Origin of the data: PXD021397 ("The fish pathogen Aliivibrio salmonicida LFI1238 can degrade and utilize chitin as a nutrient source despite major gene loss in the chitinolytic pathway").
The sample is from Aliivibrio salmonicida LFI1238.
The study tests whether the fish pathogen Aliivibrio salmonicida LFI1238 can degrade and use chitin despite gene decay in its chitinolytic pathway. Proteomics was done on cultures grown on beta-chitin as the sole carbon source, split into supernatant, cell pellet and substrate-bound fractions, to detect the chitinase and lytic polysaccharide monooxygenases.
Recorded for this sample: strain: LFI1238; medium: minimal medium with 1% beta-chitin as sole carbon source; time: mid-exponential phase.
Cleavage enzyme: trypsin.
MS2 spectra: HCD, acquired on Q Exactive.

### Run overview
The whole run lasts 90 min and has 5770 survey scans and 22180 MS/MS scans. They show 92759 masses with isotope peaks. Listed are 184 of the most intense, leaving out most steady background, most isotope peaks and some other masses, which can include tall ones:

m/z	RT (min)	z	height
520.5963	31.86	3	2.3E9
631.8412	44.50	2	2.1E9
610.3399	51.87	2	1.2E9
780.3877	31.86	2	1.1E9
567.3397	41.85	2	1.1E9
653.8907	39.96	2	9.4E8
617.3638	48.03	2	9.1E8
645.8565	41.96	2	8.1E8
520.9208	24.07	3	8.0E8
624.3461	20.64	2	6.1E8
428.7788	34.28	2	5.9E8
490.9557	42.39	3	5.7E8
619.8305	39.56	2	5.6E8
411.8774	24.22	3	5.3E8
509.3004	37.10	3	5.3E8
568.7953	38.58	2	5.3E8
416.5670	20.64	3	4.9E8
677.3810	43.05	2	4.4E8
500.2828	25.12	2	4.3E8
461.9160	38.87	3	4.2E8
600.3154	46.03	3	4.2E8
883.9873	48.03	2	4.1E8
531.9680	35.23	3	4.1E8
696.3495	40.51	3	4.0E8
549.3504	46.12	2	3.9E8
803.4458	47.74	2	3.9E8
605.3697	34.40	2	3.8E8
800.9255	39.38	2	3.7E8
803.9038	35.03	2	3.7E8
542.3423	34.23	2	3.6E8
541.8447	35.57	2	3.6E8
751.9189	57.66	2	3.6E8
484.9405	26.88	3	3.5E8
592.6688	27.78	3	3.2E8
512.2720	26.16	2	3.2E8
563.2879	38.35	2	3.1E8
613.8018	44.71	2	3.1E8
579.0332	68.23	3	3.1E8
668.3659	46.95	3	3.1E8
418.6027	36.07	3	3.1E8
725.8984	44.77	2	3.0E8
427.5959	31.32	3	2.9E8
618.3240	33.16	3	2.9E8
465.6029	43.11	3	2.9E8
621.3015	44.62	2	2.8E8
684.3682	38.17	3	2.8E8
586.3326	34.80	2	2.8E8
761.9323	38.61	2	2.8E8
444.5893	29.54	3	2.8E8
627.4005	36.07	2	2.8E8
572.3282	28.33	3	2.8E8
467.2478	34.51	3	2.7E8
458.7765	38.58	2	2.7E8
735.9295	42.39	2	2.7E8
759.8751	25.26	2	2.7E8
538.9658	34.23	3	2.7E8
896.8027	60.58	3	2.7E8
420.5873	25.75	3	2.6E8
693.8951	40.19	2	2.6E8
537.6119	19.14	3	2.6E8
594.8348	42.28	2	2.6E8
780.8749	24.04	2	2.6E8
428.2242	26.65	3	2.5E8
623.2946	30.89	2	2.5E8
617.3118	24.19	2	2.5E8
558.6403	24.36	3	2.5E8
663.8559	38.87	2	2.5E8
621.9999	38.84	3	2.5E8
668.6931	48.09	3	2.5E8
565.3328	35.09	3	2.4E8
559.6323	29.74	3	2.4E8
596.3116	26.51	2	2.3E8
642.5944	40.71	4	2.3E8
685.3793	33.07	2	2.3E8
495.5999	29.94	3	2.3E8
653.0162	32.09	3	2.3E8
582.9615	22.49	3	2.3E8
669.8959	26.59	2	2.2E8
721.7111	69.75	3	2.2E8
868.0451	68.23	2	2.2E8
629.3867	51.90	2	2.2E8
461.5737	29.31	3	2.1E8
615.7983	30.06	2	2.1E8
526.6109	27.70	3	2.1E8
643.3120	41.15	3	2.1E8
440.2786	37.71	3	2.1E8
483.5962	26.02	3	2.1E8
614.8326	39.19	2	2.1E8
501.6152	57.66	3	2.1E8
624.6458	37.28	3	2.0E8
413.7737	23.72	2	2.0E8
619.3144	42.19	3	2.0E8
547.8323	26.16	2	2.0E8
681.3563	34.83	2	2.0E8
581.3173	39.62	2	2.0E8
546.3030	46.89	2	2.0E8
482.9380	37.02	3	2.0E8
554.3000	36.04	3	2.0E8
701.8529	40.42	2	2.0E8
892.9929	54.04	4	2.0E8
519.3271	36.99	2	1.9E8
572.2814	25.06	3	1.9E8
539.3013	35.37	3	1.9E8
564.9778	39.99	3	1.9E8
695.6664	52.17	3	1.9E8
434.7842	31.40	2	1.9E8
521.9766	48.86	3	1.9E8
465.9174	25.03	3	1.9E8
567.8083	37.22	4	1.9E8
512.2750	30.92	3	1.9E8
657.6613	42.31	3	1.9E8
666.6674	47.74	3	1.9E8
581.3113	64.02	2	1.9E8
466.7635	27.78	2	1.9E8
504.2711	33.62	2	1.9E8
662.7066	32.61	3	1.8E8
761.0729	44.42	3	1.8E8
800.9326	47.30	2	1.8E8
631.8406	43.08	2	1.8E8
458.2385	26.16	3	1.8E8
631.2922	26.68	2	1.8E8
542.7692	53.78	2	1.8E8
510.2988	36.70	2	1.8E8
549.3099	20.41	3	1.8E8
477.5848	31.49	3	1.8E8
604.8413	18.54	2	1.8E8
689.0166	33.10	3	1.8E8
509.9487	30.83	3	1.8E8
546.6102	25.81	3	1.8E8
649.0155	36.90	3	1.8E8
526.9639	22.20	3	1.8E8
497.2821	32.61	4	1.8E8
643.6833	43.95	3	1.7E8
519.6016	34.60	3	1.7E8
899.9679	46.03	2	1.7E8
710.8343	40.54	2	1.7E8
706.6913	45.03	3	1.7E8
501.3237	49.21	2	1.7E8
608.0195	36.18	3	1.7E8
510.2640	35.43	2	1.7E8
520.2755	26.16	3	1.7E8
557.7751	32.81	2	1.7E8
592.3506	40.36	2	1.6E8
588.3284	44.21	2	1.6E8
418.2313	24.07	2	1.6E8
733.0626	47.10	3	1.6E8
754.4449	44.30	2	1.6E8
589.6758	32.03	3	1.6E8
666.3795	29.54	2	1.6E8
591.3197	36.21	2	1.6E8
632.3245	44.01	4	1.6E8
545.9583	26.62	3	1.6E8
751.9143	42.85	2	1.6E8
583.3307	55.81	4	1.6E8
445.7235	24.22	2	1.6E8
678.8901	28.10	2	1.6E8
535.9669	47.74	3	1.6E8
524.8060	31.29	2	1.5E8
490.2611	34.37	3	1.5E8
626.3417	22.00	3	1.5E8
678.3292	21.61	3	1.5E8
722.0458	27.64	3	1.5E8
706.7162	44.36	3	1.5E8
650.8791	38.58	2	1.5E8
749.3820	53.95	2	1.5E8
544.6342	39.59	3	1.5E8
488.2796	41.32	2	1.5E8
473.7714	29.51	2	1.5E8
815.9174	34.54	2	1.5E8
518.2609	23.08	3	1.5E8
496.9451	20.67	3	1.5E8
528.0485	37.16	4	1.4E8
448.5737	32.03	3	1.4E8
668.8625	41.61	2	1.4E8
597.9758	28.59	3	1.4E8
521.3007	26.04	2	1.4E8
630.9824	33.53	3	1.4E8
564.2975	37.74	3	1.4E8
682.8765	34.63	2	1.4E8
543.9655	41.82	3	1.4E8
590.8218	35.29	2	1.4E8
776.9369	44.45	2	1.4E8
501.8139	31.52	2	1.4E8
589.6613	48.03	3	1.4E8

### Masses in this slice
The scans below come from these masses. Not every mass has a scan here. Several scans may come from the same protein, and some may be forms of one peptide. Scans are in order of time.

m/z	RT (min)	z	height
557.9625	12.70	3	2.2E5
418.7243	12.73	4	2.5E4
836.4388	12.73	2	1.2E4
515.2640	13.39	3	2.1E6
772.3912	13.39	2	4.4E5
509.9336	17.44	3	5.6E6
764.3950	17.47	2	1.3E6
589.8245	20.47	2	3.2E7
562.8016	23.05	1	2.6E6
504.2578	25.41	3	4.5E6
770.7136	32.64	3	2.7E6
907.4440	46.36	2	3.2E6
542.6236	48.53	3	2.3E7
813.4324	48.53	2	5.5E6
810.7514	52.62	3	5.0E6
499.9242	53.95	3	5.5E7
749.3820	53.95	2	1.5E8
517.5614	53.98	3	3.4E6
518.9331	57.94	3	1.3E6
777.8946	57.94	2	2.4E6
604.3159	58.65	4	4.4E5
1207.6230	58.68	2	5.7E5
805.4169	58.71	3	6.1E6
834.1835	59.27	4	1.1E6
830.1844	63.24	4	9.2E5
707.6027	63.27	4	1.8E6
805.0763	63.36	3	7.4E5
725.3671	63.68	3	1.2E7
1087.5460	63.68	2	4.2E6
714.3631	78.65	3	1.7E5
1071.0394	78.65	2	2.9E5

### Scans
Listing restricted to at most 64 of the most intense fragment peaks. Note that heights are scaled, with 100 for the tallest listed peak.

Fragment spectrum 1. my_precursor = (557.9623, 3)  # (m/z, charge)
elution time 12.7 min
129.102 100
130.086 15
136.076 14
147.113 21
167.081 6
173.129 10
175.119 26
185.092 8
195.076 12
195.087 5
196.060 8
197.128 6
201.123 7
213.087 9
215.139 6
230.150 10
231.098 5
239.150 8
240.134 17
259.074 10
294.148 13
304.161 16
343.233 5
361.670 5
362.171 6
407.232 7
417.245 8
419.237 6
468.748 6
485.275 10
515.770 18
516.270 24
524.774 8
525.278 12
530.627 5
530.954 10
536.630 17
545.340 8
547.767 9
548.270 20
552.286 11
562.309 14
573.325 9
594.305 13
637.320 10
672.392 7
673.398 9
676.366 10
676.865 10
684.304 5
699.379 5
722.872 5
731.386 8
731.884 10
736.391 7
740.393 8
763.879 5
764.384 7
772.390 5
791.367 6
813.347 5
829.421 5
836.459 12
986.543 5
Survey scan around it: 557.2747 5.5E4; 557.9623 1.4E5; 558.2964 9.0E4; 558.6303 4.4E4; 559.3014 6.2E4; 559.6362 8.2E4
Candidate: KQLDHGEKVTELM(+15.99)K [firm, 99%]
Protein: ATP synthase subunit alpha (atpA, B6EHT9)
Identified fragments: y1-H2O (129.102) | y1-NH3 (130.086) | y1 (147.113) | y2-CH4SO (230.150) | b2-H2O (239.150) | b2-NH3 (240.134) | y2 (294.148) | y3-CH4SO (343.233) | y3 (407.232) | b8^2+ (468.748) | b4 (485.275) | parent-CH4SO^3+ (536.630) | parent-NH3^3+ (552.286) | y10-CH4SO^2+ (562.309) | y5-CH4SO (573.325) | y10^2+ (594.305) | y5 (637.320) | y6-CH4SO (672.392) | y6 (736.391) | y13-CH4SO^2+ (740.393) | y13-NH3^2+ (763.879) | y13-NH3^2+ iso1 (764.384) | y13^2+ (772.390) | b7-NH3 (791.367)
Likely also present: EM(+15.99)YQKLER [z=2] - y1 (175.119) | y2 (304.161) | y3 (417.245) | y4 (545.340) | y5 (673.398) | y6 (836.459)

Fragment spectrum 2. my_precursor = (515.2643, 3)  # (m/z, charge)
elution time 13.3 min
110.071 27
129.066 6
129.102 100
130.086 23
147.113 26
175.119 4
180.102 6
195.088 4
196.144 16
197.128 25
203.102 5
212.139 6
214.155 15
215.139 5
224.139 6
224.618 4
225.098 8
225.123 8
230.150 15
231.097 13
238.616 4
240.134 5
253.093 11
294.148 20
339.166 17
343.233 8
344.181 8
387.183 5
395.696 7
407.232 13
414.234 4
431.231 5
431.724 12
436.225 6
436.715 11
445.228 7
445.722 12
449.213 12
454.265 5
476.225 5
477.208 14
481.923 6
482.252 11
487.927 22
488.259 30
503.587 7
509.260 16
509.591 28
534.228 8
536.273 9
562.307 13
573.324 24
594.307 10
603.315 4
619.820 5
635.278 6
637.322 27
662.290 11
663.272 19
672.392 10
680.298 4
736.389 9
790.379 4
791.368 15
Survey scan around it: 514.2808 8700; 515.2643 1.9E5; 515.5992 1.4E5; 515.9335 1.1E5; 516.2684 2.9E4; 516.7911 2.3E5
Relative to scan 1, the neutral mass is about 128.09 Da lighter. The peaks in common include that scan's y1, y2, y3, y5, y6 and y10^2+.
Candidate: QLDHGEKVTELM(+15.99)K [firm, 99%]
Protein: ATP synthase subunit alpha (atpA, B6EHT9)
Identified fragments: imm(H) (110.071) | y1-H2O (129.102) | y1-NH3 (130.086) | y1 (147.113) | int HG (195.088) | int TE-CO (203.102) | a2 (214.155) | b2-H2O (224.139) | int DH-CO (225.098) | b2-NH3 (225.123) | y2-CH4SO (230.150) | int TE (231.097) | b4-H2O^2+ (238.616) | int DH (253.093) | y2 (294.148) | b3-H2O (339.166) | y3-CH4SO (343.233) | int TEL (344.181) | b7-H2O^2+ (395.696) | y3 (407.232) | int GEKV (414.234) | b8-H2O^2+ (445.228) | b8-NH3^2+ (445.722) | b4-H2O (476.225) | b4-NH3 (477.208) | y8-H2O^2+ (488.259) | parent-H2O^3+ (509.260) | parent-NH3^3+ (509.591) | b5-NH3 (534.228) | y4 (536.273) | y10-CH4SO^2+ (562.307) | y5-CH4SO (573.324) | y10^2+ (594.307) | y5 (637.322) | b6-H2O (662.290) | b6-NH3 (663.272) | y6-CH4SO (672.392) | b6 (680.298) | y6 (736.389) | b7-H2O (790.379) | b7-NH3 (791.368)

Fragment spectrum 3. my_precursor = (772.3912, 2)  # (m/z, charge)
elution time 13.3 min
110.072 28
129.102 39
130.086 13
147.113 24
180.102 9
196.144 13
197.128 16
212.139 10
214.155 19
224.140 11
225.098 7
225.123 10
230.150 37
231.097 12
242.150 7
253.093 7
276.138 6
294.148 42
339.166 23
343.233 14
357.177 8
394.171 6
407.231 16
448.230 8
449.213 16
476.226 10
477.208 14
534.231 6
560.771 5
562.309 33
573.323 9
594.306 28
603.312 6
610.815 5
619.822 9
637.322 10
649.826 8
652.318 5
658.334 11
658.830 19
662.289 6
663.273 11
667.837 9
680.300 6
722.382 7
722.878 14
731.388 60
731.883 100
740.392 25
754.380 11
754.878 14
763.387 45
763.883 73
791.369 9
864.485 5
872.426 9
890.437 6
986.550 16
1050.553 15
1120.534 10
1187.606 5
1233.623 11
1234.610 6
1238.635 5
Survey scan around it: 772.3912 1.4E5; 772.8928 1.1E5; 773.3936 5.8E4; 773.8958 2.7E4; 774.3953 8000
Same neutral mass as scan 2, at another charge and at about the same time. The peaks in common include scan 2's b6, y1, y2, y3, y5 and y10^2+.
Candidate: QLDHGEKVTELM(+15.99)K [firm, 99%]
Protein: ATP synthase subunit alpha (atpA, B6EHT9)
Identified fragments: imm(H) (110.072) | y1-H2O (129.102) | y1-NH3 (130.086) | y1 (147.113) | a2 (214.155) | b2-H2O (224.140) | int DH-CO (225.098) | b2-NH3 (225.123) | y2-CH4SO (230.150) | int TE (231.097) | b2 (242.150) | int DH (253.093) | y2-H2O (276.138) | y2 (294.148) | b3-H2O (339.166) | y3-CH4SO (343.233) | b3 (357.177) | y3 (407.231) | b4-H2O (476.226) | b4-NH3 (477.208) | b5-NH3 (534.231) | b10-NH3^2+ (560.771) | y10-CH4SO^2+ (562.309) | y5-CH4SO (573.323) | y10^2+ (594.306) | y5 (637.322) | b6-H2O (662.289) | b6-NH3 (663.273) | b6 (680.300) | parent-CH4SO^2+ (740.392) | parent-H2O^2+ (763.387) | parent-NH3^2+ (763.883) | b7-NH3 (791.369) | y7 (864.485) | b8-NH3 (890.437) | y9-CH4SO (986.550) | y9 (1050.553) | b10-NH3 (1120.534) | y10 (1187.606) | y11-CH4SO (1238.635)

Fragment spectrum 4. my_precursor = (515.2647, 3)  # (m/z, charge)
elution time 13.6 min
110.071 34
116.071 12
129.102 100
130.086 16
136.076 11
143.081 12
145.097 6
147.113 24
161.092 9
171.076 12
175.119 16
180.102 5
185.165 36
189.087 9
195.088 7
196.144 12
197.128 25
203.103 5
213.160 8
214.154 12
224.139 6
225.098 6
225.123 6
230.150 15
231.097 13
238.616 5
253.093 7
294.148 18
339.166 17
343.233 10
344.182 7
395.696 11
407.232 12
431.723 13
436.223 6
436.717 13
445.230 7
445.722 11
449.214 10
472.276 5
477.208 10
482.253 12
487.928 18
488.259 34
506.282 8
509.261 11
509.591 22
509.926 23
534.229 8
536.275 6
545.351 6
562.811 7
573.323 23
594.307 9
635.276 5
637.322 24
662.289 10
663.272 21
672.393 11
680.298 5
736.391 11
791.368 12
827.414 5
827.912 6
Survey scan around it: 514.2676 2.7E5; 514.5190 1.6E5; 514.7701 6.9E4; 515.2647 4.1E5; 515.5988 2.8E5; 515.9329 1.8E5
Same precursor as scan 2 and at about the same time. Shared peaks include that scan's b6, y1, y2, y3, y4, y5, y6 and y10^2+.
Candidate: QLDHGEKVTELM(+15.99)K [firm, 99%]
Protein: ATP synthase subunit alpha (atpA, B6EHT9)
Identified fragments: imm(H) (110.071) | y1-H2O (129.102) | y1-NH3 (130.086) | y1 (147.113) | int HG (195.088) | int TE-CO (203.103) | a2 (214.154) | b2-H2O (224.139) | int DH-CO (225.098) | b2-NH3 (225.123) | y2-CH4SO (230.150) | int TE (231.097) | b4-H2O^2+ (238.616) | int DH (253.093) | y2 (294.148) | b3-H2O (339.166) | y3-CH4SO (343.233) | int TEL (344.182) | b7-H2O^2+ (395.696) | y3 (407.232) | b8-H2O^2+ (445.230) | b8-NH3^2+ (445.722) | y4-CH4SO (472.276) | b4-NH3 (477.208) | y8-H2O^2+ (488.259) | parent-H2O^3+ (509.261) | parent-NH3^3+ (509.591) | parent-NH3^3+ iso1 (509.926) | b5-NH3 (534.229) | y4 (536.275) | y5-CH4SO (573.323) | y10^2+ (594.307) | y5 (637.322) | b6-H2O (662.289) | b6-NH3 (663.272) | y6-CH4SO (672.393) | b6 (680.298) | y6 (736.391) | b7-NH3 (791.368)

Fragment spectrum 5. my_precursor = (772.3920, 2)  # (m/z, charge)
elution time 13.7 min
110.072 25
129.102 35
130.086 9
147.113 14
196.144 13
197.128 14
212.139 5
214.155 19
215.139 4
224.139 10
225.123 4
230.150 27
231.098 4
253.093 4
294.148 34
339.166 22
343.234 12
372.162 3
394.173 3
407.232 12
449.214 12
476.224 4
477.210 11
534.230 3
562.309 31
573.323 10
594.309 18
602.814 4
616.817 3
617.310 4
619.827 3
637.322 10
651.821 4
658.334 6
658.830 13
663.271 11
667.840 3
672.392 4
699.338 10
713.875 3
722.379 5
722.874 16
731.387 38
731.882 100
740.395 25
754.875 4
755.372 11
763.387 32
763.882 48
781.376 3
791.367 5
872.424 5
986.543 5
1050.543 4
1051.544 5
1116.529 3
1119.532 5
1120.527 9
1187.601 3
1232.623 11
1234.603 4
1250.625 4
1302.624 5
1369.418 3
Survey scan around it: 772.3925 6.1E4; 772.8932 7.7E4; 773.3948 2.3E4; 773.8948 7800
Same precursor as scan 3 and at about the same time. Recurring here: scan 3's y1, y2, y3, y5, y9, y10 and y10^2+.
Candidate: QLDHGEKVTELM(+15.99)K [firm, 99%]
Protein: ATP synthase subunit alpha (atpA, B6EHT9)
Identified fragments: imm(H) (110.072) | y1-H2O (129.102) | y1-NH3 (130.086) | y1 (147.113) | a2 (214.155) | b2-H2O (224.139) | b2-NH3 (225.123) | y2-CH4SO (230.150) | int TE (231.098) | int DH (253.093) | y2 (294.148) | b3-H2O (339.166) | y3-CH4SO (343.234) | y3 (407.232) | b4-H2O (476.224) | b4-NH3 (477.210) | b5-NH3 (534.230) | y10-CH4SO^2+ (562.309) | y5-CH4SO (573.323) | y10^2+ (594.309) | b11-H2O^2+ (616.817) | b11-NH3^2+ (617.310) | y5 (637.322) | y11^2+ (651.821) | b6-NH3 (663.271) | y6-CH4SO (672.392) | b12^2+ (699.338) | parent-CH4SO^2+ (740.395) | parent-H2O^2+ (763.387) | parent-NH3^2+ (763.882) | b7-NH3 (791.367) | y9-CH4SO (986.543) | y9 (1050.543) | y9 iso1 (1051.544) | b10-H2O (1119.532) | b10-NH3 (1120.527) | y10 (1187.601) | b11-H2O (1232.623) | b11 (1250.625) | y11 (1302.624)

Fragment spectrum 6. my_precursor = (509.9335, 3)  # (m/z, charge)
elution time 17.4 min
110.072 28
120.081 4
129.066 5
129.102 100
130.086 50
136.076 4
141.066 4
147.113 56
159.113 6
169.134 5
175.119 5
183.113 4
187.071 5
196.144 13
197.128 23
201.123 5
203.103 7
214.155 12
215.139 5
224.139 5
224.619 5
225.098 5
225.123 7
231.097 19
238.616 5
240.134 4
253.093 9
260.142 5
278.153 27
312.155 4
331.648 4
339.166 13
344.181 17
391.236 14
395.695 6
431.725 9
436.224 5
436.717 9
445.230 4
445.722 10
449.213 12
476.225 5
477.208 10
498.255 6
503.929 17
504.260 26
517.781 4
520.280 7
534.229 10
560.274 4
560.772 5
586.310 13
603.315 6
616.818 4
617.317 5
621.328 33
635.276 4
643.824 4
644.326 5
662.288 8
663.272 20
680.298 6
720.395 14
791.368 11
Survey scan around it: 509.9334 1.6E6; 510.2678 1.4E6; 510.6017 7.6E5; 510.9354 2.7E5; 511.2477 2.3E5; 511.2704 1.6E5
Relative to scan 3, the neutral mass is about 15.99 Da lighter. The peaks in common include that scan's b6 and y1. Moved by the same mass, divided by the ion's charge: scan 3's y2 to 278.153, y3 to 391.236, y5 to 621.328, y10^2+ to 586.310.
Candidate: QLDHGEKVTELMK [firm, 99%]
Protein: ATP synthase subunit alpha (atpA, B6EHT9)
Identified fragments: imm(H) (110.072) | y1-H2O (129.102) | y1-NH3 (130.086) | y1 (147.113) | int VT-H2O (183.113) | int GE (187.071) | int VT (201.123) | int TE-CO (203.103) | a2 (214.155) | b2-H2O (224.139) | int DH-CO (225.098) | b2-NH3 (225.123) | int TE (231.097) | b4-H2O^2+ (238.616) | int DH (253.093) | y2-H2O (260.142) | y2 (278.153) | b6-H2O^2+ (331.648) | b3-H2O (339.166) | int TEL (344.181) | y3 (391.236) | b7-H2O^2+ (395.695) | b8-H2O^2+ (445.230) | b8-NH3^2+ (445.722) | b4-H2O (476.225) | b4-NH3 (477.208) | parent-H2O^3+ (503.929) | parent-NH3^3+ (504.260) | y9^2+ (517.781) | y4 (520.280) | b5-NH3 (534.229) | b10-H2O^2+ (560.274) | b10-NH3^2+ (560.772) | y10^2+ (586.310) | y5-H2O (603.315) | b11-H2O^2+ (616.818) | b11-H2O^2+ iso1 (617.317) | y5 (621.328) | y11^2+ (643.824) | y11^2+ iso1 (644.326) | b6-H2O (662.288) | b6-NH3 (663.272) | b6 (680.298) | y6 (720.395) | b7-NH3 (791.368)

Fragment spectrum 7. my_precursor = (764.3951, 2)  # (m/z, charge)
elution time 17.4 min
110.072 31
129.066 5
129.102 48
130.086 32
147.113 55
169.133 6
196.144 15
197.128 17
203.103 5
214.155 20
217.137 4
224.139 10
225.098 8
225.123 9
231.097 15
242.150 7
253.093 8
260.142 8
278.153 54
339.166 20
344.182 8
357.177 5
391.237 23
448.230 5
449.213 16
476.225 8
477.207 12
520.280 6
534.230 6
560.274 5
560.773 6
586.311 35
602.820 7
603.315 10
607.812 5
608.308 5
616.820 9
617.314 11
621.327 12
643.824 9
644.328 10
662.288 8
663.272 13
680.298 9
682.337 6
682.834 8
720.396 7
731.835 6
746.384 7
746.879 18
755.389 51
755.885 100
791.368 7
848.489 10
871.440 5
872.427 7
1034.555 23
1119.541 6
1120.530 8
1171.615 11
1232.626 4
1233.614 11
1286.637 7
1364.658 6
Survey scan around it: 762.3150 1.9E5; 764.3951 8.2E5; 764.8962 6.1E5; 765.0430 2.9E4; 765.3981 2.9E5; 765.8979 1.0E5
Same neutral mass as scan 6, in a different charge state and at about the same time. Shared peaks include scan 6's y1, y2, y3, y4, y5, y6, y10^2+ and y11^2+.
Candidate: QLDHGEKVTELMK [firm, 99%]
Protein: ATP synthase subunit alpha (atpA, B6EHT9)
Identified fragments: imm(H) (110.072) | y1-H2O (129.102) | y1-NH3 (130.086) | y1 (147.113) | int TE-CO (203.103) | a2 (214.155) | b2-H2O (224.139) | int DH-CO (225.098) | b2-NH3 (225.123) | int TE (231.097) | b2 (242.150) | int DH (253.093) | y2-H2O (260.142) | y2 (278.153) | b3-H2O (339.166) | int TEL (344.182) | b3 (357.177) | y3 (391.237) | b4-H2O (476.225) | b4-NH3 (477.207) | y4 (520.280) | b5-NH3 (534.230) | b10-H2O^2+ (560.274) | b10-NH3^2+ (560.773) | y10^2+ (586.311) | y5-H2O (603.315) | b11-H2O^2+ (616.820) | b11-NH3^2+ (617.314) | y5 (621.327) | y11^2+ (643.824) | y11^2+ iso1 (644.328) | b6-H2O (662.288) | b6-NH3 (663.272) | b6 (680.298) | b12-H2O^2+ (682.337) | b12-NH3^2+ (682.834) | y6 (720.396) | parent-H2O^2+ (755.389) | parent-NH3^2+ (755.885) | b7-NH3 (791.368) | y7 (848.489) | y9 (1034.555) | b10-H2O (1119.541) | b10-NH3 (1120.530) | y10 (1171.615) | b11-H2O (1232.626) | b11-NH3 (1233.614) | y11 (1286.637) | b12-NH3 (1364.658)

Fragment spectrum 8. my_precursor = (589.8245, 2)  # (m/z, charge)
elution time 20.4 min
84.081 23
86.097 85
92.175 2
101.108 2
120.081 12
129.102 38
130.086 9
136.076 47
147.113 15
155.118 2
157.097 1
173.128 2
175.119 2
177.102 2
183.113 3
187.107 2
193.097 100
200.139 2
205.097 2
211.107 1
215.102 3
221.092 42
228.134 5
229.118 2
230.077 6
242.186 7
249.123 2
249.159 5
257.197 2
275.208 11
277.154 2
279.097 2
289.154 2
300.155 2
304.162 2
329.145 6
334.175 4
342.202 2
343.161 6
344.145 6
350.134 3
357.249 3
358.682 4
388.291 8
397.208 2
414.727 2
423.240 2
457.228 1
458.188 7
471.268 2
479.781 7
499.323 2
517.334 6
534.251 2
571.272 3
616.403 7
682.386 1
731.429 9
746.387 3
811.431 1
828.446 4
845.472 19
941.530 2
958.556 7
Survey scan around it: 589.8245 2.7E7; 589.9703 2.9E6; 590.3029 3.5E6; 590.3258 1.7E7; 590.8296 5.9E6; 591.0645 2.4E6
Candidate: GYLNDVELKK [firm, 99%]
Protein: ATP synthase subunit alpha (atpA, B6EHT9)
Identified fragments: imm(K-NH3) (84.081) | imm(L/I) (86.097) | imm(K) (101.108) | y1-H2O (129.102) | y1-NH3 (130.086) | imm(Y) (136.076) | y1 (147.113) | int DV-CO (187.107) | a2 (193.097) | int LN-CO (200.139) | int VE-H2O (211.107) | int DV (215.102) | b2 (221.092) | int LN (228.134) | int VE (229.118) | int ND (230.077) | int LK (242.186) | int YL-CO (249.159) | y2-H2O (257.197) | y2 (275.208) | int YL (277.154) | int NDV (329.145) | b3 (334.175) | int VEL (342.202) | int LND (343.161) | int DVE (344.145) | y3 (388.291) | y7-NH3^2+ (414.727) | y7^2+ (423.240) | int DVEL (457.228) | int NDVE (458.188) | y8-NH3^2+ (471.268) | y8^2+ (479.781) | y4-H2O (499.323) | y4 (517.334) | y5 (616.403) | y6 (731.429) | y7-NH3 (828.446) | y7 (845.472) | y8-NH3 (941.530) | y8 (958.556)

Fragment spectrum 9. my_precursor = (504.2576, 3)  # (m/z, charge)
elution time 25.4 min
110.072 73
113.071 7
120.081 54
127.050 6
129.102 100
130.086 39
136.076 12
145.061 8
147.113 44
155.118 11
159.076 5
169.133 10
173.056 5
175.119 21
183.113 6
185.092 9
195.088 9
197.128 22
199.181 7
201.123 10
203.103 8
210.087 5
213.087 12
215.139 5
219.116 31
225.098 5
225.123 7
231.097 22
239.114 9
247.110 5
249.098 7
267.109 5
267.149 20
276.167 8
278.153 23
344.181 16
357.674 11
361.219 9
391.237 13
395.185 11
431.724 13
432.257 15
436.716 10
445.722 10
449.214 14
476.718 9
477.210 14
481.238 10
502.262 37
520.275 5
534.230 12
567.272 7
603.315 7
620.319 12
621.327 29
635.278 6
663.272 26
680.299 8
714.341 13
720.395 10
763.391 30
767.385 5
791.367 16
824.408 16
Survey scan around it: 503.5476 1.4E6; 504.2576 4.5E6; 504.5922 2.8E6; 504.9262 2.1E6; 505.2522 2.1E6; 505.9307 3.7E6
Relative to scan 7, the neutral mass is about 17.02 Da lighter. Recurring here: that scan's y1, y2, y3, y4, y5 and y6. Shifted by that mass: that scan's b2 to 225.123, b6 to 663.272.
Candidate: (-17.03)-QLDHGEKVTELMK [firm, 99%]
Protein: ATP synthase subunit alpha (atpA, B6EHT9)
Identified fragments: imm(H) (110.072) | y1-H2O (129.102) | y1-NH3 (130.086) | y1 (147.113) | a2 (197.128) | b2 (225.123) | y2 (278.153) | int TEL (344.181) | y3 (391.237) | b8-H2O^2+ (436.716) | b8^2+ (445.722) | a4 (449.214) | b4 (477.210) | y4 (520.275) | b5 (534.230) | y5-H2O (603.315) | y5 (621.327) | a6 (635.278) | b6 (663.272) | y6 (720.395) | b7 (791.367)

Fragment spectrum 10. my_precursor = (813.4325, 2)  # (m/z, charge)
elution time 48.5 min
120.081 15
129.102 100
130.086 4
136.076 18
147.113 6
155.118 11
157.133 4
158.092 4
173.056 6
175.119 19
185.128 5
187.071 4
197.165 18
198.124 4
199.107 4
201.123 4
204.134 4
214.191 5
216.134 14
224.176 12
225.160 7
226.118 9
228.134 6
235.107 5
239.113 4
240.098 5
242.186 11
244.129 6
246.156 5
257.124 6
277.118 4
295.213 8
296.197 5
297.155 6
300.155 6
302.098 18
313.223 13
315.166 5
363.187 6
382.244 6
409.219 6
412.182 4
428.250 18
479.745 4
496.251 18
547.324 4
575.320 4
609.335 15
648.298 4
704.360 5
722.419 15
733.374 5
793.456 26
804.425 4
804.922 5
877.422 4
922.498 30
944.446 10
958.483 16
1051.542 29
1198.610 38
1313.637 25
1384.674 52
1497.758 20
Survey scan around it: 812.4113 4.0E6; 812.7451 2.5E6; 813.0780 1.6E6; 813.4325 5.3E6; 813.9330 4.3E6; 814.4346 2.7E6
Candidate: KLADFEEALLSYAR [firm, 99%]
Protein: ATP synthase subunit alpha (atpA, B6EHT9)
Identified fragments: imm(F) (120.081) | imm(Y) (136.076) | int LA-CO (157.133) | y1-NH3 (158.092) | y1 (175.119) | int LA (185.128) | int AD (187.071) | int LS (201.123) | a2 (214.191) | b2-H2O (224.176) | b2-NH3 (225.160) | int YA (235.107) | b2 (242.186) | y2 (246.156) | int FE (277.118) | b3-H2O (295.213) | b3-NH3 (296.197) | int LAD (300.155) | b3 (313.223) | y3 (409.219) | b4 (428.250) | y4 (496.251) | a5 (547.324) | b5 (575.320) | y5 (609.335) | b6 (704.360) | y6 (722.419) | y7 (793.456) | parent-H2O^2+ (804.425) | parent-NH3^2+ (804.922) | y8 (922.498) | y9 (1051.542) | y10 (1198.610) | y11 (1313.637) | y12 (1384.674) | y13 (1497.758)
Likely also present: IGYVNMAQIVQQMPQGEAISEK [z=3] - y1 (147.113) | y3 (363.187) | y7 (733.374) | b8 (877.422) | y9 (958.483)

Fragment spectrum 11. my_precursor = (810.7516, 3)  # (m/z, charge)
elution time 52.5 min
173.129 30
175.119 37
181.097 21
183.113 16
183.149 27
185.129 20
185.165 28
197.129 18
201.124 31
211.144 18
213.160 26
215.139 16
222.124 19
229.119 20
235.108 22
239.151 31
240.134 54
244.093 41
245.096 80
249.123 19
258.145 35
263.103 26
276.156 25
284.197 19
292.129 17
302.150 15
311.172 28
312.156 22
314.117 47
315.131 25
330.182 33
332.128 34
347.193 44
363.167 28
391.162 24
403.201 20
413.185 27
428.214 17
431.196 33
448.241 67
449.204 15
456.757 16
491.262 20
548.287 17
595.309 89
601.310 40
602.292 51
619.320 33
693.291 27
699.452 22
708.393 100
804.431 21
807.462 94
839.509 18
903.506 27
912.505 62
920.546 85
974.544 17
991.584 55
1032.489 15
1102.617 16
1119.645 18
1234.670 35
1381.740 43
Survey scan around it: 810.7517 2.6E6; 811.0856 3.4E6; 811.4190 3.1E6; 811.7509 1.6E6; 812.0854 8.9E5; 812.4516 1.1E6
Candidate: QKQYAPM(+15.99)SVFDQALVIFTAEK [firm, 99%]
Protein: ATP synthase subunit alpha (atpA, B6EHT9)
Identified fragments: int AL (185.129) | int LV-CO (185.165) | int LV (213.160) | int YA (235.108) | b2-H2O (239.151) | b2-NH3 (240.134) | int DQ (244.093) | int PM(+15.99) (245.096) | int FT (249.123) | y2-H2O (258.145) | int FD (263.103) | y2 (276.156) | int ALV (284.197) | int QY (292.129) | int PM(+15.99)S-H2O (314.117) | int DQA (315.131) | int PM(+15.99)S (332.128) | y3 (347.193) | int QYA (363.167) | int FDQ (391.162) | int DQAL (428.214) | int PM(+15.99)SV (431.196) | y4 (448.241) | int SVFD (449.204) | int KQYA (491.262) | b4 (548.287) | y5 (595.309) | b5-H2O (601.310) | b5-NH3 (602.292) | b5 (619.320) | int PM(+15.99)SVFD (693.291) | y6 (708.393) | y7 (807.462) | y8 (920.546) | y9 (991.584) | b9-NH3 (1032.489) | y10-NH3 (1102.617) | y10 (1119.645) | y11 (1234.670) | y12 (1381.740)

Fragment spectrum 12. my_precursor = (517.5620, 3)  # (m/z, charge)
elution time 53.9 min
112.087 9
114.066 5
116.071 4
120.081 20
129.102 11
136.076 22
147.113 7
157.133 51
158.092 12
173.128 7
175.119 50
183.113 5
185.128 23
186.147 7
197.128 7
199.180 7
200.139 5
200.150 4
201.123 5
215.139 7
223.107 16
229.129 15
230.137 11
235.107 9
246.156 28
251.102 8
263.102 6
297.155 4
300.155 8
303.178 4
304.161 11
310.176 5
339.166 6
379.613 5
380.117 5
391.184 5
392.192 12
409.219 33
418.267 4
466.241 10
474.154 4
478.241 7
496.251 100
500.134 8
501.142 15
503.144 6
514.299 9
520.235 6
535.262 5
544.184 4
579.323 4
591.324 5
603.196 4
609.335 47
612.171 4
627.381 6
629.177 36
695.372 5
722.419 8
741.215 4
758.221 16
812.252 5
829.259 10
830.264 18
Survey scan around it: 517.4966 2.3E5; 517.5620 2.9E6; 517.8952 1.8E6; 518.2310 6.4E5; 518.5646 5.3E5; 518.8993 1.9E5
Against scan 10, the neutral mass is about 75.19 Da lighter. The peaks in common include scan 10's y1, y2, y3, y4, y5 and y6. Moved by the same mass: that scan's b5 to 500.134 (b4 here), b6 to 629.177 (b5 here).
Candidate: LADFEEALLSYAR with an iron(III) ion in place of three protons (+52.911 Da) (unlocalised) [good, 90%]
Protein: ATP synthase subunit alpha (atpA, B6EHT9)
Identified fragments: imm(R-NH3) (112.087) | imm(F) (120.081) | imm(Y) (136.076) | a2 (157.133) | y1-NH3 (158.092) | int LS-CO (173.128) | y1 (175.119) | int LS-H2O (183.113) | b2 (185.128) | int LS (201.123) | int SY-CO (223.107) | y2-NH3 (229.129) | int YA (235.107) | y2 (246.156) | int SY (251.102) | y3-NH3 (392.192) | y3 (409.219) | y4-H2O (478.241) | y4 (496.251) | b4 (500.134) | y5-H2O (591.324) | y5 (609.335) | b5 (629.177) | y6 (722.419) | b6 (758.221) | b7 (829.259)

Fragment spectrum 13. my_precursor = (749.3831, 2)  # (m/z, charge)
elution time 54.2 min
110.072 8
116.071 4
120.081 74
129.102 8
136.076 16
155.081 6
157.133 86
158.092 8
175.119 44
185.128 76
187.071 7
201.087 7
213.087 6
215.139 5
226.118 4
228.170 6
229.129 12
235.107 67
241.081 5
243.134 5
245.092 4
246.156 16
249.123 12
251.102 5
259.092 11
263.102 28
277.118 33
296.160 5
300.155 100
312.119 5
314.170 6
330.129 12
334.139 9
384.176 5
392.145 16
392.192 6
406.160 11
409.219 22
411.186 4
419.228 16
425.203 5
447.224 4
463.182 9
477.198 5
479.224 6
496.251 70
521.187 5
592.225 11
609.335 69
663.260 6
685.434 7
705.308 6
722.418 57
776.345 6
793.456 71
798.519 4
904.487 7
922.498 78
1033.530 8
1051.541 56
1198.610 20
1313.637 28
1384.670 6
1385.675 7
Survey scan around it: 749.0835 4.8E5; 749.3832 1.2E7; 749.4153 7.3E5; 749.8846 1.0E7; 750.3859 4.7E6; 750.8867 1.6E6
Relative to scan 12, the neutral mass is about 52.91 Da lighter. Recurring here: scan 12's b2, y1, y2, y3, y4, y5 and y6. Moved by the same mass: that scan's b4 to 447.224, b6 to 705.308, b7 to 776.345.
Candidate: LADFEEALLSYAR [firm, 99%]
Protein: ATP synthase subunit alpha (atpA, B6EHT9)
Identified fragments: imm(F) (120.081) | imm(Y) (136.076) | a2 (157.133) | y1-NH3 (158.092) | y1 (175.119) | b2 (185.128) | int AD (187.071) | int EA (201.087) | y2-NH3 (229.129) | int YA (235.107) | int EE-H2O (241.081) | y2 (246.156) | int FE-CO (249.123) | int SY (251.102) | int EE (259.092) | int DF (263.102) | int FE (277.118) | int EAL-H2O (296.160) | b3 (300.155) | int EEA-H2O (312.119) | int EAL (314.170) | int EEA (330.129) | int ADF (334.139) | int DFE (392.145) | y3-NH3 (392.192) | int FEE (406.160) | y3 (409.219) | a4 (419.228) | b4 (447.224) | int ADFE (463.182) | int FEEA (477.198) | y4-NH3 (479.224) | y4 (496.251) | int DFEE (521.187) | y5 (609.335) | b6 (705.308) | y6 (722.418) | b7 (776.345) | y7 (793.456) | y8-H2O (904.487) | y8 (922.498) | y9-H2O (1033.530) | y9 (1051.541) | y10 (1198.610) | y11 (1313.637) | y12 (1384.670) | y12 iso1 (1385.675)

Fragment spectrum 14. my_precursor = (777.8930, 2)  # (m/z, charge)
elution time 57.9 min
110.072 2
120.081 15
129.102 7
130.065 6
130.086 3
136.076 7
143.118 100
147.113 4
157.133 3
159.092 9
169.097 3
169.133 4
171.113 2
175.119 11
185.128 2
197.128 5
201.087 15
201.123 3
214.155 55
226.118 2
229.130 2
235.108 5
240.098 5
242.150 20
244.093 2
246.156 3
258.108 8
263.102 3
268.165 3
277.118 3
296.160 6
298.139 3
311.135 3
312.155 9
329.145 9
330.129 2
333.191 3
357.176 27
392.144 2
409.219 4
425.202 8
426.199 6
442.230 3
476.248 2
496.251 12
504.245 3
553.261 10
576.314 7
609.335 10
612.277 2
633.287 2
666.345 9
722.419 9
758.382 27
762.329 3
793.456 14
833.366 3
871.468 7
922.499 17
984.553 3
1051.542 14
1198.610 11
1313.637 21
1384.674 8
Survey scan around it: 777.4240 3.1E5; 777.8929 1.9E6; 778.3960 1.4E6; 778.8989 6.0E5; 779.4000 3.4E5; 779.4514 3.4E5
Compared with scan 13, the neutral mass is about 57.02 Da heavier. The peaks in common include scan 13's y5, y6, y7, y8, y9, y10, y11 and y12. Shifted by that mass: scan 13's b2 to 242.150, b3 to 357.176, b4 to 504.245, b6 to 762.329, b7 to 833.366.
Candidate: (+57.02)-LADFEEALLSYAR [good, 85%]
Protein: ATP synthase subunit alpha (atpA, B6EHT9)
Identified fragments: imm(F) (120.081) | imm(Y) (136.076) | a1 (143.118) | int AL-CO (157.133) | b1 (171.113) | y1 (175.119) | int AL (185.128) | int EA (201.087) | int LS (201.123) | a2 (214.155) | y2-NH3 (229.130) | int YA (235.108) | b2 (242.150) | y2 (246.156) | int DF (263.102) | int FE (277.118) | int EEA (330.129) | b3 (357.176) | int DFE (392.144) | y3 (409.219) | a4 (476.248) | y4 (496.251) | b4 (504.245) | y5 (609.335) | b5 (633.287) | y6 (722.419) | b6 (762.329) | y7 (793.456) | b7 (833.366) | y8 (922.499) | y9 (1051.542) | y10 (1198.610) | y11 (1313.637) | y12 (1384.674)

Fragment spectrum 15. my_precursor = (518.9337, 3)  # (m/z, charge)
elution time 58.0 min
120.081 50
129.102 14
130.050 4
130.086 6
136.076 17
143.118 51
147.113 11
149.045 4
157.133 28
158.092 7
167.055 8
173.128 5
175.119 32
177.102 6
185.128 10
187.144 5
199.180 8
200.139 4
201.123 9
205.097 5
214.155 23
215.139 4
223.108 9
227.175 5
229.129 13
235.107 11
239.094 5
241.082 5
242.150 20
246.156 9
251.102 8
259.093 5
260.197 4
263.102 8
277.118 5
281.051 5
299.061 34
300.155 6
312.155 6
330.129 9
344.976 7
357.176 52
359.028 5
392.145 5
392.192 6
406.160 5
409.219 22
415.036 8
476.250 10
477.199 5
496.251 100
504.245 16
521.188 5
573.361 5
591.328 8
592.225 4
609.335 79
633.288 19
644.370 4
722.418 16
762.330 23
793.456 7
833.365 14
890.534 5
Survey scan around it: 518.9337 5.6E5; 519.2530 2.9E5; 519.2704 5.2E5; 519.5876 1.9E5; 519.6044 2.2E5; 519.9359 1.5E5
Same neutral mass as scan 14, in a different charge state and at about the same time. Recurring here: scan 14's b7, y1, y2, y3, y4, y5, y6 and y7.
Candidate: (+57.02)-LADFEEALLSYAR [fair, 75%]
Protein: ATP synthase subunit alpha (atpA, B6EHT9), if the peptide is right
Identified fragments: imm(F) (120.081) | imm(Y) (136.076) | a1 (143.118) | int AL-CO (157.133) | y1-NH3 (158.092) | int LS-CO (173.128) | y1 (175.119) | int AL (185.128) | int LL-CO (199.180) | int LS (201.123) | a2 (214.155) | int SY-CO (223.108) | int LL (227.175) | y2-NH3 (229.129) | int YA (235.107) | int EE-H2O (241.082) | b2 (242.150) | y2 (246.156) | int SY (251.102) | int EE (259.093) | int DF (263.102) | int FE (277.118) | int EEA (330.129) | b3 (357.176) | int DFE (392.145) | y3-NH3 (392.192) | int FEE (406.160) | y3 (409.219) | a4 (476.250) | int FEEA (477.199) | y4 (496.251) | b4 (504.245) | int DFEE (521.188) | y5-H2O (591.328) | y5 (609.335) | b5 (633.288) | y6 (722.418) | b6 (762.330) | y7 (793.456) | b7 (833.365)

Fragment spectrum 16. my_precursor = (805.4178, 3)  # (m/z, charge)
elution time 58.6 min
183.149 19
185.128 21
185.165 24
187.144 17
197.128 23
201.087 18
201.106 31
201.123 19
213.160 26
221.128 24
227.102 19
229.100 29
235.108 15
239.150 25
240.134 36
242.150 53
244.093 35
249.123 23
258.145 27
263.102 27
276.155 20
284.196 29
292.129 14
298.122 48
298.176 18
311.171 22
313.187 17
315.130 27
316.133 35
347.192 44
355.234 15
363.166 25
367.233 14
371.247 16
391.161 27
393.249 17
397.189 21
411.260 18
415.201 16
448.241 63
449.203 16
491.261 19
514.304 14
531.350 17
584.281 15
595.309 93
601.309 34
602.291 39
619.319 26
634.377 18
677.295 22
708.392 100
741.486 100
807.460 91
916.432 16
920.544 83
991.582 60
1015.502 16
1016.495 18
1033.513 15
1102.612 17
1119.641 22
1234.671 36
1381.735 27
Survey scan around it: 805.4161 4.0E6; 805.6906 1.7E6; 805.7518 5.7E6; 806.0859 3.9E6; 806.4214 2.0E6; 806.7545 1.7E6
Relative to scan 11, this peptide measures about 16.00 Da lighter. Recurring here: that scan's y5, y6, y7, y8, y9, y10, y11 and y12.
Candidate: QKQYAPMSVFDQALVIFTAEK [firm, 99%]
Protein: ATP synthase subunit alpha (atpA, B6EHT9)
Identified fragments: int AL (185.128) | int LV-CO (185.165) | int AE (201.087) | int PM-CO (201.106) | int LV (213.160) | int FT-CO (221.128) | int PM (229.100) | int YA (235.108) | b2-H2O (239.150) | b2-NH3 (240.134) | int DQ (244.093) | int FT (249.123) | y2-H2O (258.145) | int FD (263.102) | y2 (276.155) | int ALV (284.196) | int QY (292.129) | int PMS-H2O (298.122) | int QAL (313.187) | int DQA (315.130) | int PMS (316.133) | y3 (347.192) | int QYA (363.166) | int FDQ (391.161) | b7-H2O^2+ (415.201) | y4 (448.241) | int SVFD (449.203) | int KQYA (491.261) | y5 (595.309) | b5-H2O (601.309) | b5-NH3 (602.291) | b5 (619.319) | int PMSVFD (677.295) | y6 (708.392) | y7 (807.460) | b8-H2O (916.432) | y8 (920.544) | y9 (991.582) | b9-NH3 (1016.495) | b9 (1033.513) | y10-NH3 (1102.612) | y10 (1119.641) | y11 (1234.671) | y12 (1381.735)

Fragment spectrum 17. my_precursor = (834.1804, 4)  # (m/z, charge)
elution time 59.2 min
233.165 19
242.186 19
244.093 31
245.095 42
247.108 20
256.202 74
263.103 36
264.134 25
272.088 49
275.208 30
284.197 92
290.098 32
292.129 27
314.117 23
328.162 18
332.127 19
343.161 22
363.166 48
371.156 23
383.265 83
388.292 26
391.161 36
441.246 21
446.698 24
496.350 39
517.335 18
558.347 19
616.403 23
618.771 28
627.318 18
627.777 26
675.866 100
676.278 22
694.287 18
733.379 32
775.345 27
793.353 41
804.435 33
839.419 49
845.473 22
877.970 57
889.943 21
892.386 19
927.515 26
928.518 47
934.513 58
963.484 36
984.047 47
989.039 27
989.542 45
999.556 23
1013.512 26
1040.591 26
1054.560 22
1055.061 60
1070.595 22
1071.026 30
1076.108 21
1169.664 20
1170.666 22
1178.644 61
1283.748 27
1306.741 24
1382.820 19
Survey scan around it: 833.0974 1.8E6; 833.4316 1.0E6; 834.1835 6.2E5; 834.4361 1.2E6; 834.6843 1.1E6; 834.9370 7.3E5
Relative to scan 8, the neutral mass is about 2155.06 Da heavier. Shared peaks include that scan's y2, y3, y4, y5 and y7.
Candidate: QYAPM(+15.99)SVFDQALVIFTAEKGYLNDVELKK [firm, 98%]
Protein: ATP synthase subunit alpha (atpA, B6EHT9)
Identified fragments: a2 (264.134) | y2 (275.208) | int ALV (284.197) | b2 (292.129) | int PM(+15.99)S-H2O (314.117) | int PM(+15.99)S (332.127) | int LND (343.161) | b3 (363.166) | y3 (388.292) | int FDQ (391.161) | y4 (517.335) | y5 (616.403) | b6-H2O (676.278) | b6 (694.287) | b7-H2O (775.345) | b7 (793.353) | y14^2+ (804.435) | y7 (845.473) | y15^2+ (877.970) | y16^2+ (934.513) | y17^2+ (984.047) | y18^2+ (1040.591) | y19^2+ (1076.108) | y10 (1178.644) | y11 (1306.741)

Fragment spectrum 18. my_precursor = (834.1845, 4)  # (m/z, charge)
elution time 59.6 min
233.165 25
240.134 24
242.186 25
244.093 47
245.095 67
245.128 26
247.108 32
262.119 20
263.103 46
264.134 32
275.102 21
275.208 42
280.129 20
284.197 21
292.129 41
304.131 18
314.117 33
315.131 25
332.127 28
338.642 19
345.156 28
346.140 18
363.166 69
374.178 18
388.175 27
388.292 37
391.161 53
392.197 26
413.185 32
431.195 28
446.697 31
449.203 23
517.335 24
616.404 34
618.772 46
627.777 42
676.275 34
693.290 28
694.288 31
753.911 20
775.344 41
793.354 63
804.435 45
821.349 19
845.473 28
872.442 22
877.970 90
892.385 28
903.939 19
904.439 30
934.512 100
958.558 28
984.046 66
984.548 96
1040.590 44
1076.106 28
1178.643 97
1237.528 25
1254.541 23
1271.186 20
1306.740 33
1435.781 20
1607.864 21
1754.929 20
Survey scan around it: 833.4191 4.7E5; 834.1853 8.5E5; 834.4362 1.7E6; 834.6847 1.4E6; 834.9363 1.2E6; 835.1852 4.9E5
The same precursor as scan 17 and at about the same time. Recurring here: scan 17's y10, y11, y14^2+, y15^2+, y16^2+, y17^2+, y18^2+ and y19^2+.
Candidate: QYAPM(+15.99)SVFDQALVIFTAEKGYLNDVELKK [firm, 99%]
Protein: ATP synthase subunit alpha (atpA, B6EHT9)
Identified fragments: int LK (242.186) | int DQ (244.093) | int PM(+15.99) (245.095) | int FD (263.103) | a2 (264.134) | b2-NH3 (275.102) | y2 (275.208) | int ALV (284.197) | b2 (292.129) | int PM(+15.99)S-H2O (314.117) | int DQA (315.131) | int PM(+15.99)S (332.127) | b3-H2O (345.156) | b3-NH3 (346.140) | b3 (363.166) | y3 (388.292) | int FDQ (391.161) | int PM(+15.99)SV (431.195) | int SVFD (449.203) | y4 (517.335) | y5 (616.404) | b6-H2O (676.275) | int PM(+15.99)SVFD (693.290) | b6 (694.288) | y13^2+ (753.911) | b7-H2O (775.344) | b7 (793.354) | y14^2+ (804.435) | y7 (845.473) | y15^2+ (877.970) | y16^2+ (934.512) | y8 (958.558) | y17^2+ (984.046) | y17^2+ iso1 (984.548) | y18^2+ (1040.590) | y19^2+ (1076.106) | y10 (1178.643) | b11-NH3 (1237.528) | b11 (1254.541) | y22^2+ (1271.186) | y11 (1306.740) | y12 (1435.781) | y14 (1607.864) | y15 (1754.929)

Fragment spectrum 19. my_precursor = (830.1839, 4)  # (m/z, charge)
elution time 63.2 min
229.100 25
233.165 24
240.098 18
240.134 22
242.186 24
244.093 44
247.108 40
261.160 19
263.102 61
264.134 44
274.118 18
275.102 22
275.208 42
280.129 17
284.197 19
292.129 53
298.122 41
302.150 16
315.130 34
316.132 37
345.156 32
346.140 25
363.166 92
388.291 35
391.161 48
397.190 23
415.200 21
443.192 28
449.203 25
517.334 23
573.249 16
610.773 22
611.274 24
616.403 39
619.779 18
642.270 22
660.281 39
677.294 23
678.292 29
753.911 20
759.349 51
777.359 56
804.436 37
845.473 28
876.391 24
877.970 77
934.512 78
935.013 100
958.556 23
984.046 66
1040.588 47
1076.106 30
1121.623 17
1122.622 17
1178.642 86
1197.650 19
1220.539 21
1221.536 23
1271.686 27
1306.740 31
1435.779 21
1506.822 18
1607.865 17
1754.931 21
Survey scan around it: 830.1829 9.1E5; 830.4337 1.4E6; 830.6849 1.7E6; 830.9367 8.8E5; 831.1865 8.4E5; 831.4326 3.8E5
Compared with scan 17, this peptide measures about 15.99 Da lighter. Shared peaks include that scan's y10, y11, y14^2+, y15^2+, y16^2+, y17^2+, y18^2+ and y19^2+. Shifted by that mass: scan 17's b6 to 678.292, b7 to 777.359.
Candidate: QYAPMSVFDQALVIFTAEKGYLNDVELKK [firm, 99%]
Protein: ATP synthase subunit alpha (atpA, B6EHT9)
Identified fragments: int PM (229.100) | int IF-CO (233.165) | int LK (242.186) | int DQ (244.093) | int IF (261.160) | int FD (263.102) | a2 (264.134) | b2-H2O (274.118) | b2-NH3 (275.102) | y2 (275.208) | int ALV (284.197) | b2 (292.129) | int PMS-H2O (298.122) | int DQA (315.130) | int PMS (316.132) | b3-H2O (345.156) | b3-NH3 (346.140) | b3 (363.166) | y3 (388.291) | int FDQ (391.161) | int PMSV (415.200) | b4-NH3 (443.192) | int SVFD (449.203) | y4 (517.334) | b5-H2O (573.249) | y5 (616.403) | b6-H2O (660.281) | int PMSVFD (677.294) | b6 (678.292) | y13^2+ (753.911) | b7-H2O (759.349) | b7 (777.359) | y14^2+ (804.436) | y7 (845.473) | y15^2+ (877.970) | y16^2+ (934.512) | y16^2+ iso1 (935.013) | y8 (958.556) | y17^2+ (984.046) | y18^2+ (1040.588) | y19^2+ (1076.106) | y9 (1121.623) | y9 iso1 (1122.622) | y10 (1178.642) | y21^2+ (1197.650) | b11-H2O (1220.539) | b11-H2O iso1 (1221.536) | y11 (1306.740) | y12 (1435.779) | y13 (1506.822) | y14 (1607.865) | y15 (1754.931)

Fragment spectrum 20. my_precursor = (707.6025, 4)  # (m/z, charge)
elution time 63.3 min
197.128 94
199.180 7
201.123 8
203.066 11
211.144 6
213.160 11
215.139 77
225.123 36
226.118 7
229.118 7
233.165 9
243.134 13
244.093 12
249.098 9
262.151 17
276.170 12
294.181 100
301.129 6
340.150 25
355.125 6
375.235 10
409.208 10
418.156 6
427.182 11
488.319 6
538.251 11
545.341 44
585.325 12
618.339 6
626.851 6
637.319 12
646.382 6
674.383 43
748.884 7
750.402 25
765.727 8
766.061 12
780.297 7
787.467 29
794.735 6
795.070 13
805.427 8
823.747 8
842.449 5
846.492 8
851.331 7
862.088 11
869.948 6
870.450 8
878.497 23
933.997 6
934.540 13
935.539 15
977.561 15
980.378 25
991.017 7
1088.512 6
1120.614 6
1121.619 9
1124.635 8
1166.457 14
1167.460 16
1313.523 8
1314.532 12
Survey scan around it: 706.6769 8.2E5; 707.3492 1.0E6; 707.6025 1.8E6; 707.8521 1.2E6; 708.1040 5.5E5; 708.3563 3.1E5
Candidate: EIDSSGAWNKEIEDQFVKLVEDFK with an M+1 precursor [firm, 99%]
Protein: ATP synthase subunit alpha (atpA, B6EHT9)
Identified fragments: int ID-CO (201.123) | int DS (203.066) | int LV (213.160) | a2 (215.139) | b2-H2O (225.123) | int ID (229.118) | b2 (243.134) | int DQ (244.093) | y2-H2O (276.170) | y2 (294.181) | int WN (301.129) | b3-H2O (340.150) | y3 (409.208) | b4-H2O (427.182) | int FVKL (488.319) | y4 (538.251) | y10-NH3^2+ (618.339) | y10^2+ (626.851) | y5 (637.319) | y12^2+ (748.884) | y6 (750.402) | y19^3+ (765.727) | y19^3+ iso1 (766.061) | y20^3+ (794.735) | y20^3+ iso1 (795.070) | y13^2+ (805.427) | y21^3+ (823.747) | y22^3+ (862.088) | y14^2+ (869.948) | y14^2+ iso1 (870.450) | y7 (878.497) | y15^2+ (933.997) | y8 (977.561) | y16^2+ (991.017) | y9 (1124.635)

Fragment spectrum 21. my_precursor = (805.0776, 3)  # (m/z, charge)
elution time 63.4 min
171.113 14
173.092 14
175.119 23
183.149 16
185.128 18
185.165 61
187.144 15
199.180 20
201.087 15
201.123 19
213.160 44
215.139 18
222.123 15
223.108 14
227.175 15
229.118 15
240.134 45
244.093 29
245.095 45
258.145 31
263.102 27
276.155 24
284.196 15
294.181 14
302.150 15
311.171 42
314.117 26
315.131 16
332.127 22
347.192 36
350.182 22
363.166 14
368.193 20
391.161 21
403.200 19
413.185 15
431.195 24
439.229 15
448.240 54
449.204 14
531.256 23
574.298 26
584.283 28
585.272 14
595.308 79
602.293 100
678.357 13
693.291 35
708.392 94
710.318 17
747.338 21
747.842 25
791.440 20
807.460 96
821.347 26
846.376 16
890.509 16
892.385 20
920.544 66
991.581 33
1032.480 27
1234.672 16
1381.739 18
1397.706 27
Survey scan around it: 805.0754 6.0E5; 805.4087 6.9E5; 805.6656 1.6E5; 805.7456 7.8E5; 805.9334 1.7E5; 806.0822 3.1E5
Relative to scan 11, this peptide measures about 17.02 Da lighter. Recurring here: that scan's y4, y5, y6, y7, y8, y9, y11 and y12. Moved by the same mass: that scan's b4 to 531.256, b5 to 602.293.
Candidate: (-17.03)-QKQYAPM(+15.99)SVFDQALVIFTAEK [firm, 99%]
Protein: ATP synthase subunit alpha (atpA, B6EHT9)
Identified fragments: int TA (173.092) | int AL (185.128) | int LV-CO (185.165) | int AE (201.087) | int LV (213.160) | b2-H2O (222.123) | b2-NH3 (223.108) | b2 (240.134) | int DQ (244.093) | int PM(+15.99) (245.095) | y2-H2O (258.145) | int FD (263.102) | y2 (276.155) | int ALV (284.196) | int PM(+15.99)S-H2O (314.117) | int DQA (315.131) | int PM(+15.99)S (332.127) | y3 (347.192) | int QYA (363.166) | b3 (368.193) | int FDQ (391.161) | int PM(+15.99)SV (431.195) | y4 (448.240) | int SVFD (449.204) | b4 (531.256) | a5 (574.298) | b5-H2O (584.283) | b5-NH3 (585.272) | y5 (595.308) | b5 (602.293) | int PM(+15.99)SVFD (693.291) | y6 (708.392) | b13^2+ (747.338) | b13^2+ iso1 (747.842) | y7 (807.460) | b7 (846.376) | y8 (920.544) | y9 (991.581) | b9 (1032.480) | y11 (1234.672) | y12 (1381.739)

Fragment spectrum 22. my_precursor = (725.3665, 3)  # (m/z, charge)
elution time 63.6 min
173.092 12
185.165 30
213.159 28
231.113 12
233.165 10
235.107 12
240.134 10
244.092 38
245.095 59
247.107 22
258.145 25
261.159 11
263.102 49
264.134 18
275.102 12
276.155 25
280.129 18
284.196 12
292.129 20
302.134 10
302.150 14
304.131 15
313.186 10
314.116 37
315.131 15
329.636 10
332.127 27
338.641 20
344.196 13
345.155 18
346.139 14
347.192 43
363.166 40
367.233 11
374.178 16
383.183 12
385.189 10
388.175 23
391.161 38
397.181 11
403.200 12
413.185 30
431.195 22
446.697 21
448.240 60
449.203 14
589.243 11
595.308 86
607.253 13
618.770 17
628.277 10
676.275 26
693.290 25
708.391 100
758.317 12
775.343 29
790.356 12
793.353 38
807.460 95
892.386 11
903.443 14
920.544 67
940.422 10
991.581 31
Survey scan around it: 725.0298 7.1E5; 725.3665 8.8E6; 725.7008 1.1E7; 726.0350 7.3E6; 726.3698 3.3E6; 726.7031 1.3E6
Compared with scan 11, this peptide measures about 256.16 Da lighter. The peaks in common include that scan's y2, y3, y4, y5, y6, y7, y8 and y9. Moved by the same mass: that scan's b4 to 292.129 (b2 here), b5 to 363.166 (b3 here).
Candidate: QYAPM(+15.99)SVFDQALVIFTAEK [firm, 99%]
Protein: ATP synthase subunit alpha (atpA, B6EHT9)
Identified fragments: int TA (173.092) | int LV-CO (185.165) | int LV (213.159) | int IF-CO (233.165) | int YA (235.107) | int DQ (244.092) | int PM(+15.99) (245.095) | y2-H2O (258.145) | int IF (261.159) | int FD (263.102) | a2 (264.134) | b2-NH3 (275.102) | y2 (276.155) | int ALV (284.196) | b2 (292.129) | int TAE (302.134) | int QAL (313.186) | int PM(+15.99)S-H2O (314.116) | int DQA (315.131) | int PM(+15.99)S (332.127) | b3-H2O (345.155) | b3-NH3 (346.139) | y3 (347.192) | b3 (363.166) | int FDQ (391.161) | int PM(+15.99)SV (431.195) | y4 (448.240) | int SVFD (449.203) | b5-H2O (589.243) | y5 (595.308) | b5 (607.253) | b6-H2O (676.275) | int PM(+15.99)SVFD (693.290) | y6 (708.391) | b7-H2O (775.343) | b7 (793.353) | y7 (807.460) | y8 (920.544) | b8 (940.422) | y9 (991.581)

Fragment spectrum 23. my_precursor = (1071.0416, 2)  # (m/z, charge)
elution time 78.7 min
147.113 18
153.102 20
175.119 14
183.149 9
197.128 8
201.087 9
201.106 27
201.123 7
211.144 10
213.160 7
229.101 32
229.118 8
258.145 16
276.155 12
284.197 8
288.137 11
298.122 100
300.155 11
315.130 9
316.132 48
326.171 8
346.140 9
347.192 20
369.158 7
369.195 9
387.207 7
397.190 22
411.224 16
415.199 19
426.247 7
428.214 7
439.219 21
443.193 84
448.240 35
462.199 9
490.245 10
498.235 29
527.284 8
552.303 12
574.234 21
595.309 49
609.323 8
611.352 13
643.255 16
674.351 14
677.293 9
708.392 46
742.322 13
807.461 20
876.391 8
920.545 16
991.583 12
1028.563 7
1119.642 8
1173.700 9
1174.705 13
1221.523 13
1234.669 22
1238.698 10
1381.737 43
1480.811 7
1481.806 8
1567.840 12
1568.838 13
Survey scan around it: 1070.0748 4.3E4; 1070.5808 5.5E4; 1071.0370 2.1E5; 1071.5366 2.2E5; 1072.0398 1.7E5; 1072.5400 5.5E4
Compared with scan 22, the neutral mass is about 33.01 Da lighter. The peaks in common include that scan's y2, y3, y4, y5, y6, y7, y8 and y9. Shifted by that mass: scan 22's b5 to 574.234.
Candidate: (-17.03)-QYAPMSVFDQALVIFTAEK [good, 90%]
Protein: ATP synthase subunit alpha (atpA, B6EHT9)
Identified fragments: y1 (147.113) | int AE (201.087) | int PM-CO (201.106) | int LV (213.160) | int PM (229.101) | y2-H2O (258.145) | y2 (276.155) | int ALV (284.197) | int PMS-H2O (298.122) | int DQA (315.130) | int PMS (316.132) | b3 (346.140) | y3 (347.192) | a4 (415.199) | int DQAL (428.214) | b4 (443.193) | y4 (448.240) | int FDQA (462.199) | b5 (574.234) | y5 (595.309) | y11-NH3^2+ (609.323) | b6-H2O (643.255) | int PMSVFD (677.293) | y6 (708.392) | b7-H2O (742.322) | y7 (807.461) | y8 (920.545) | y9 (991.583) | y10 (1119.642) | b11 (1221.523) | y11 (1234.669) | y12 (1381.737) | y13 (1480.811) | y13 iso1 (1481.806) | y14 (1567.840) | y14 iso1 (1568.838)

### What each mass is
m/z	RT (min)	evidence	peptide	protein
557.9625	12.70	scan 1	KQLDHGEKVTELM(+15.99)K	atpA
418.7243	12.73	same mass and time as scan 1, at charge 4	KQLDHGEKVTELM(+15.99)K	atpA
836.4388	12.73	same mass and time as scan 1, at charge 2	KQLDHGEKVTELM(+15.99)K	atpA
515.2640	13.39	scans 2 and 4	QLDHGEKVTELM(+15.99)K	atpA
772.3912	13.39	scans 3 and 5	QLDHGEKVTELM(+15.99)K	atpA
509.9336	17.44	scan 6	QLDHGEKVTELMK	atpA
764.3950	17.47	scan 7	QLDHGEKVTELMK	atpA
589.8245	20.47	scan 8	GYLNDVELKK	atpA
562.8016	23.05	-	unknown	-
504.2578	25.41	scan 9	(-17.03)-QLDHGEKVTELMK	atpA
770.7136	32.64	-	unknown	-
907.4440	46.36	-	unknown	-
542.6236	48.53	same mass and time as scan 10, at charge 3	KLADFEEALLSYAR	atpA
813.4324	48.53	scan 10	KLADFEEALLSYAR	atpA
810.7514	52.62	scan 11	QKQYAPM(+15.99)SVFDQALVIFTAEK	atpA
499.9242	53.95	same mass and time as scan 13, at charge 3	LADFEEALLSYAR	atpA
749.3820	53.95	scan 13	LADFEEALLSYAR	atpA
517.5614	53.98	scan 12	LADFEEALLSYAR + an iron(III) ion in place of three protons (+52.911 Da) (site open)	atpA
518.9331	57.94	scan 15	(+57.02)-LADFEEALLSYAR (uncertain)	atpA, if the peptide is right
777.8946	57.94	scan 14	(+57.02)-LADFEEALLSYAR	atpA
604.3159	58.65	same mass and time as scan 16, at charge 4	QKQYAPMSVFDQALVIFTAEK	atpA
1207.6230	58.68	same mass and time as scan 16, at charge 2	QKQYAPMSVFDQALVIFTAEK	atpA
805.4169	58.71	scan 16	QKQYAPMSVFDQALVIFTAEK	atpA
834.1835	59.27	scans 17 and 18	QYAPM(+15.99)SVFDQALVIFTAEKGYLNDVELKK	atpA
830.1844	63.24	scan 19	QYAPMSVFDQALVIFTAEKGYLNDVELKK	atpA
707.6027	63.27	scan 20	EIDSSGAWNKEIEDQFVKLVEDFK with an M+1 precursor	atpA
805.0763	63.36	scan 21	(-17.03)-QKQYAPM(+15.99)SVFDQALVIFTAEK	atpA
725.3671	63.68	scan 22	QYAPM(+15.99)SVFDQALVIFTAEK	atpA
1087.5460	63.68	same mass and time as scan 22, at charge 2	QYAPM(+15.99)SVFDQALVIFTAEK	atpA
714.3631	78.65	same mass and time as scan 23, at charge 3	(-17.03)-QYAPMSVFDQALVIFTAEK	atpA
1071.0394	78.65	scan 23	(-17.03)-QYAPMSVFDQALVIFTAEK	atpA

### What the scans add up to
- Scans 1, 2, 3, 4, 5, 6, 7, 8, 9, 10, 11, 12, 13, 14, 16, 17, 18, 19, 20, 21, 22 and 23: 9 peptides of ATP synthase subunit alpha (atpA, B6EHT9). These scans cover residues 419-476 and 485-508 of its 513 residues. Scan 15 may belong here too.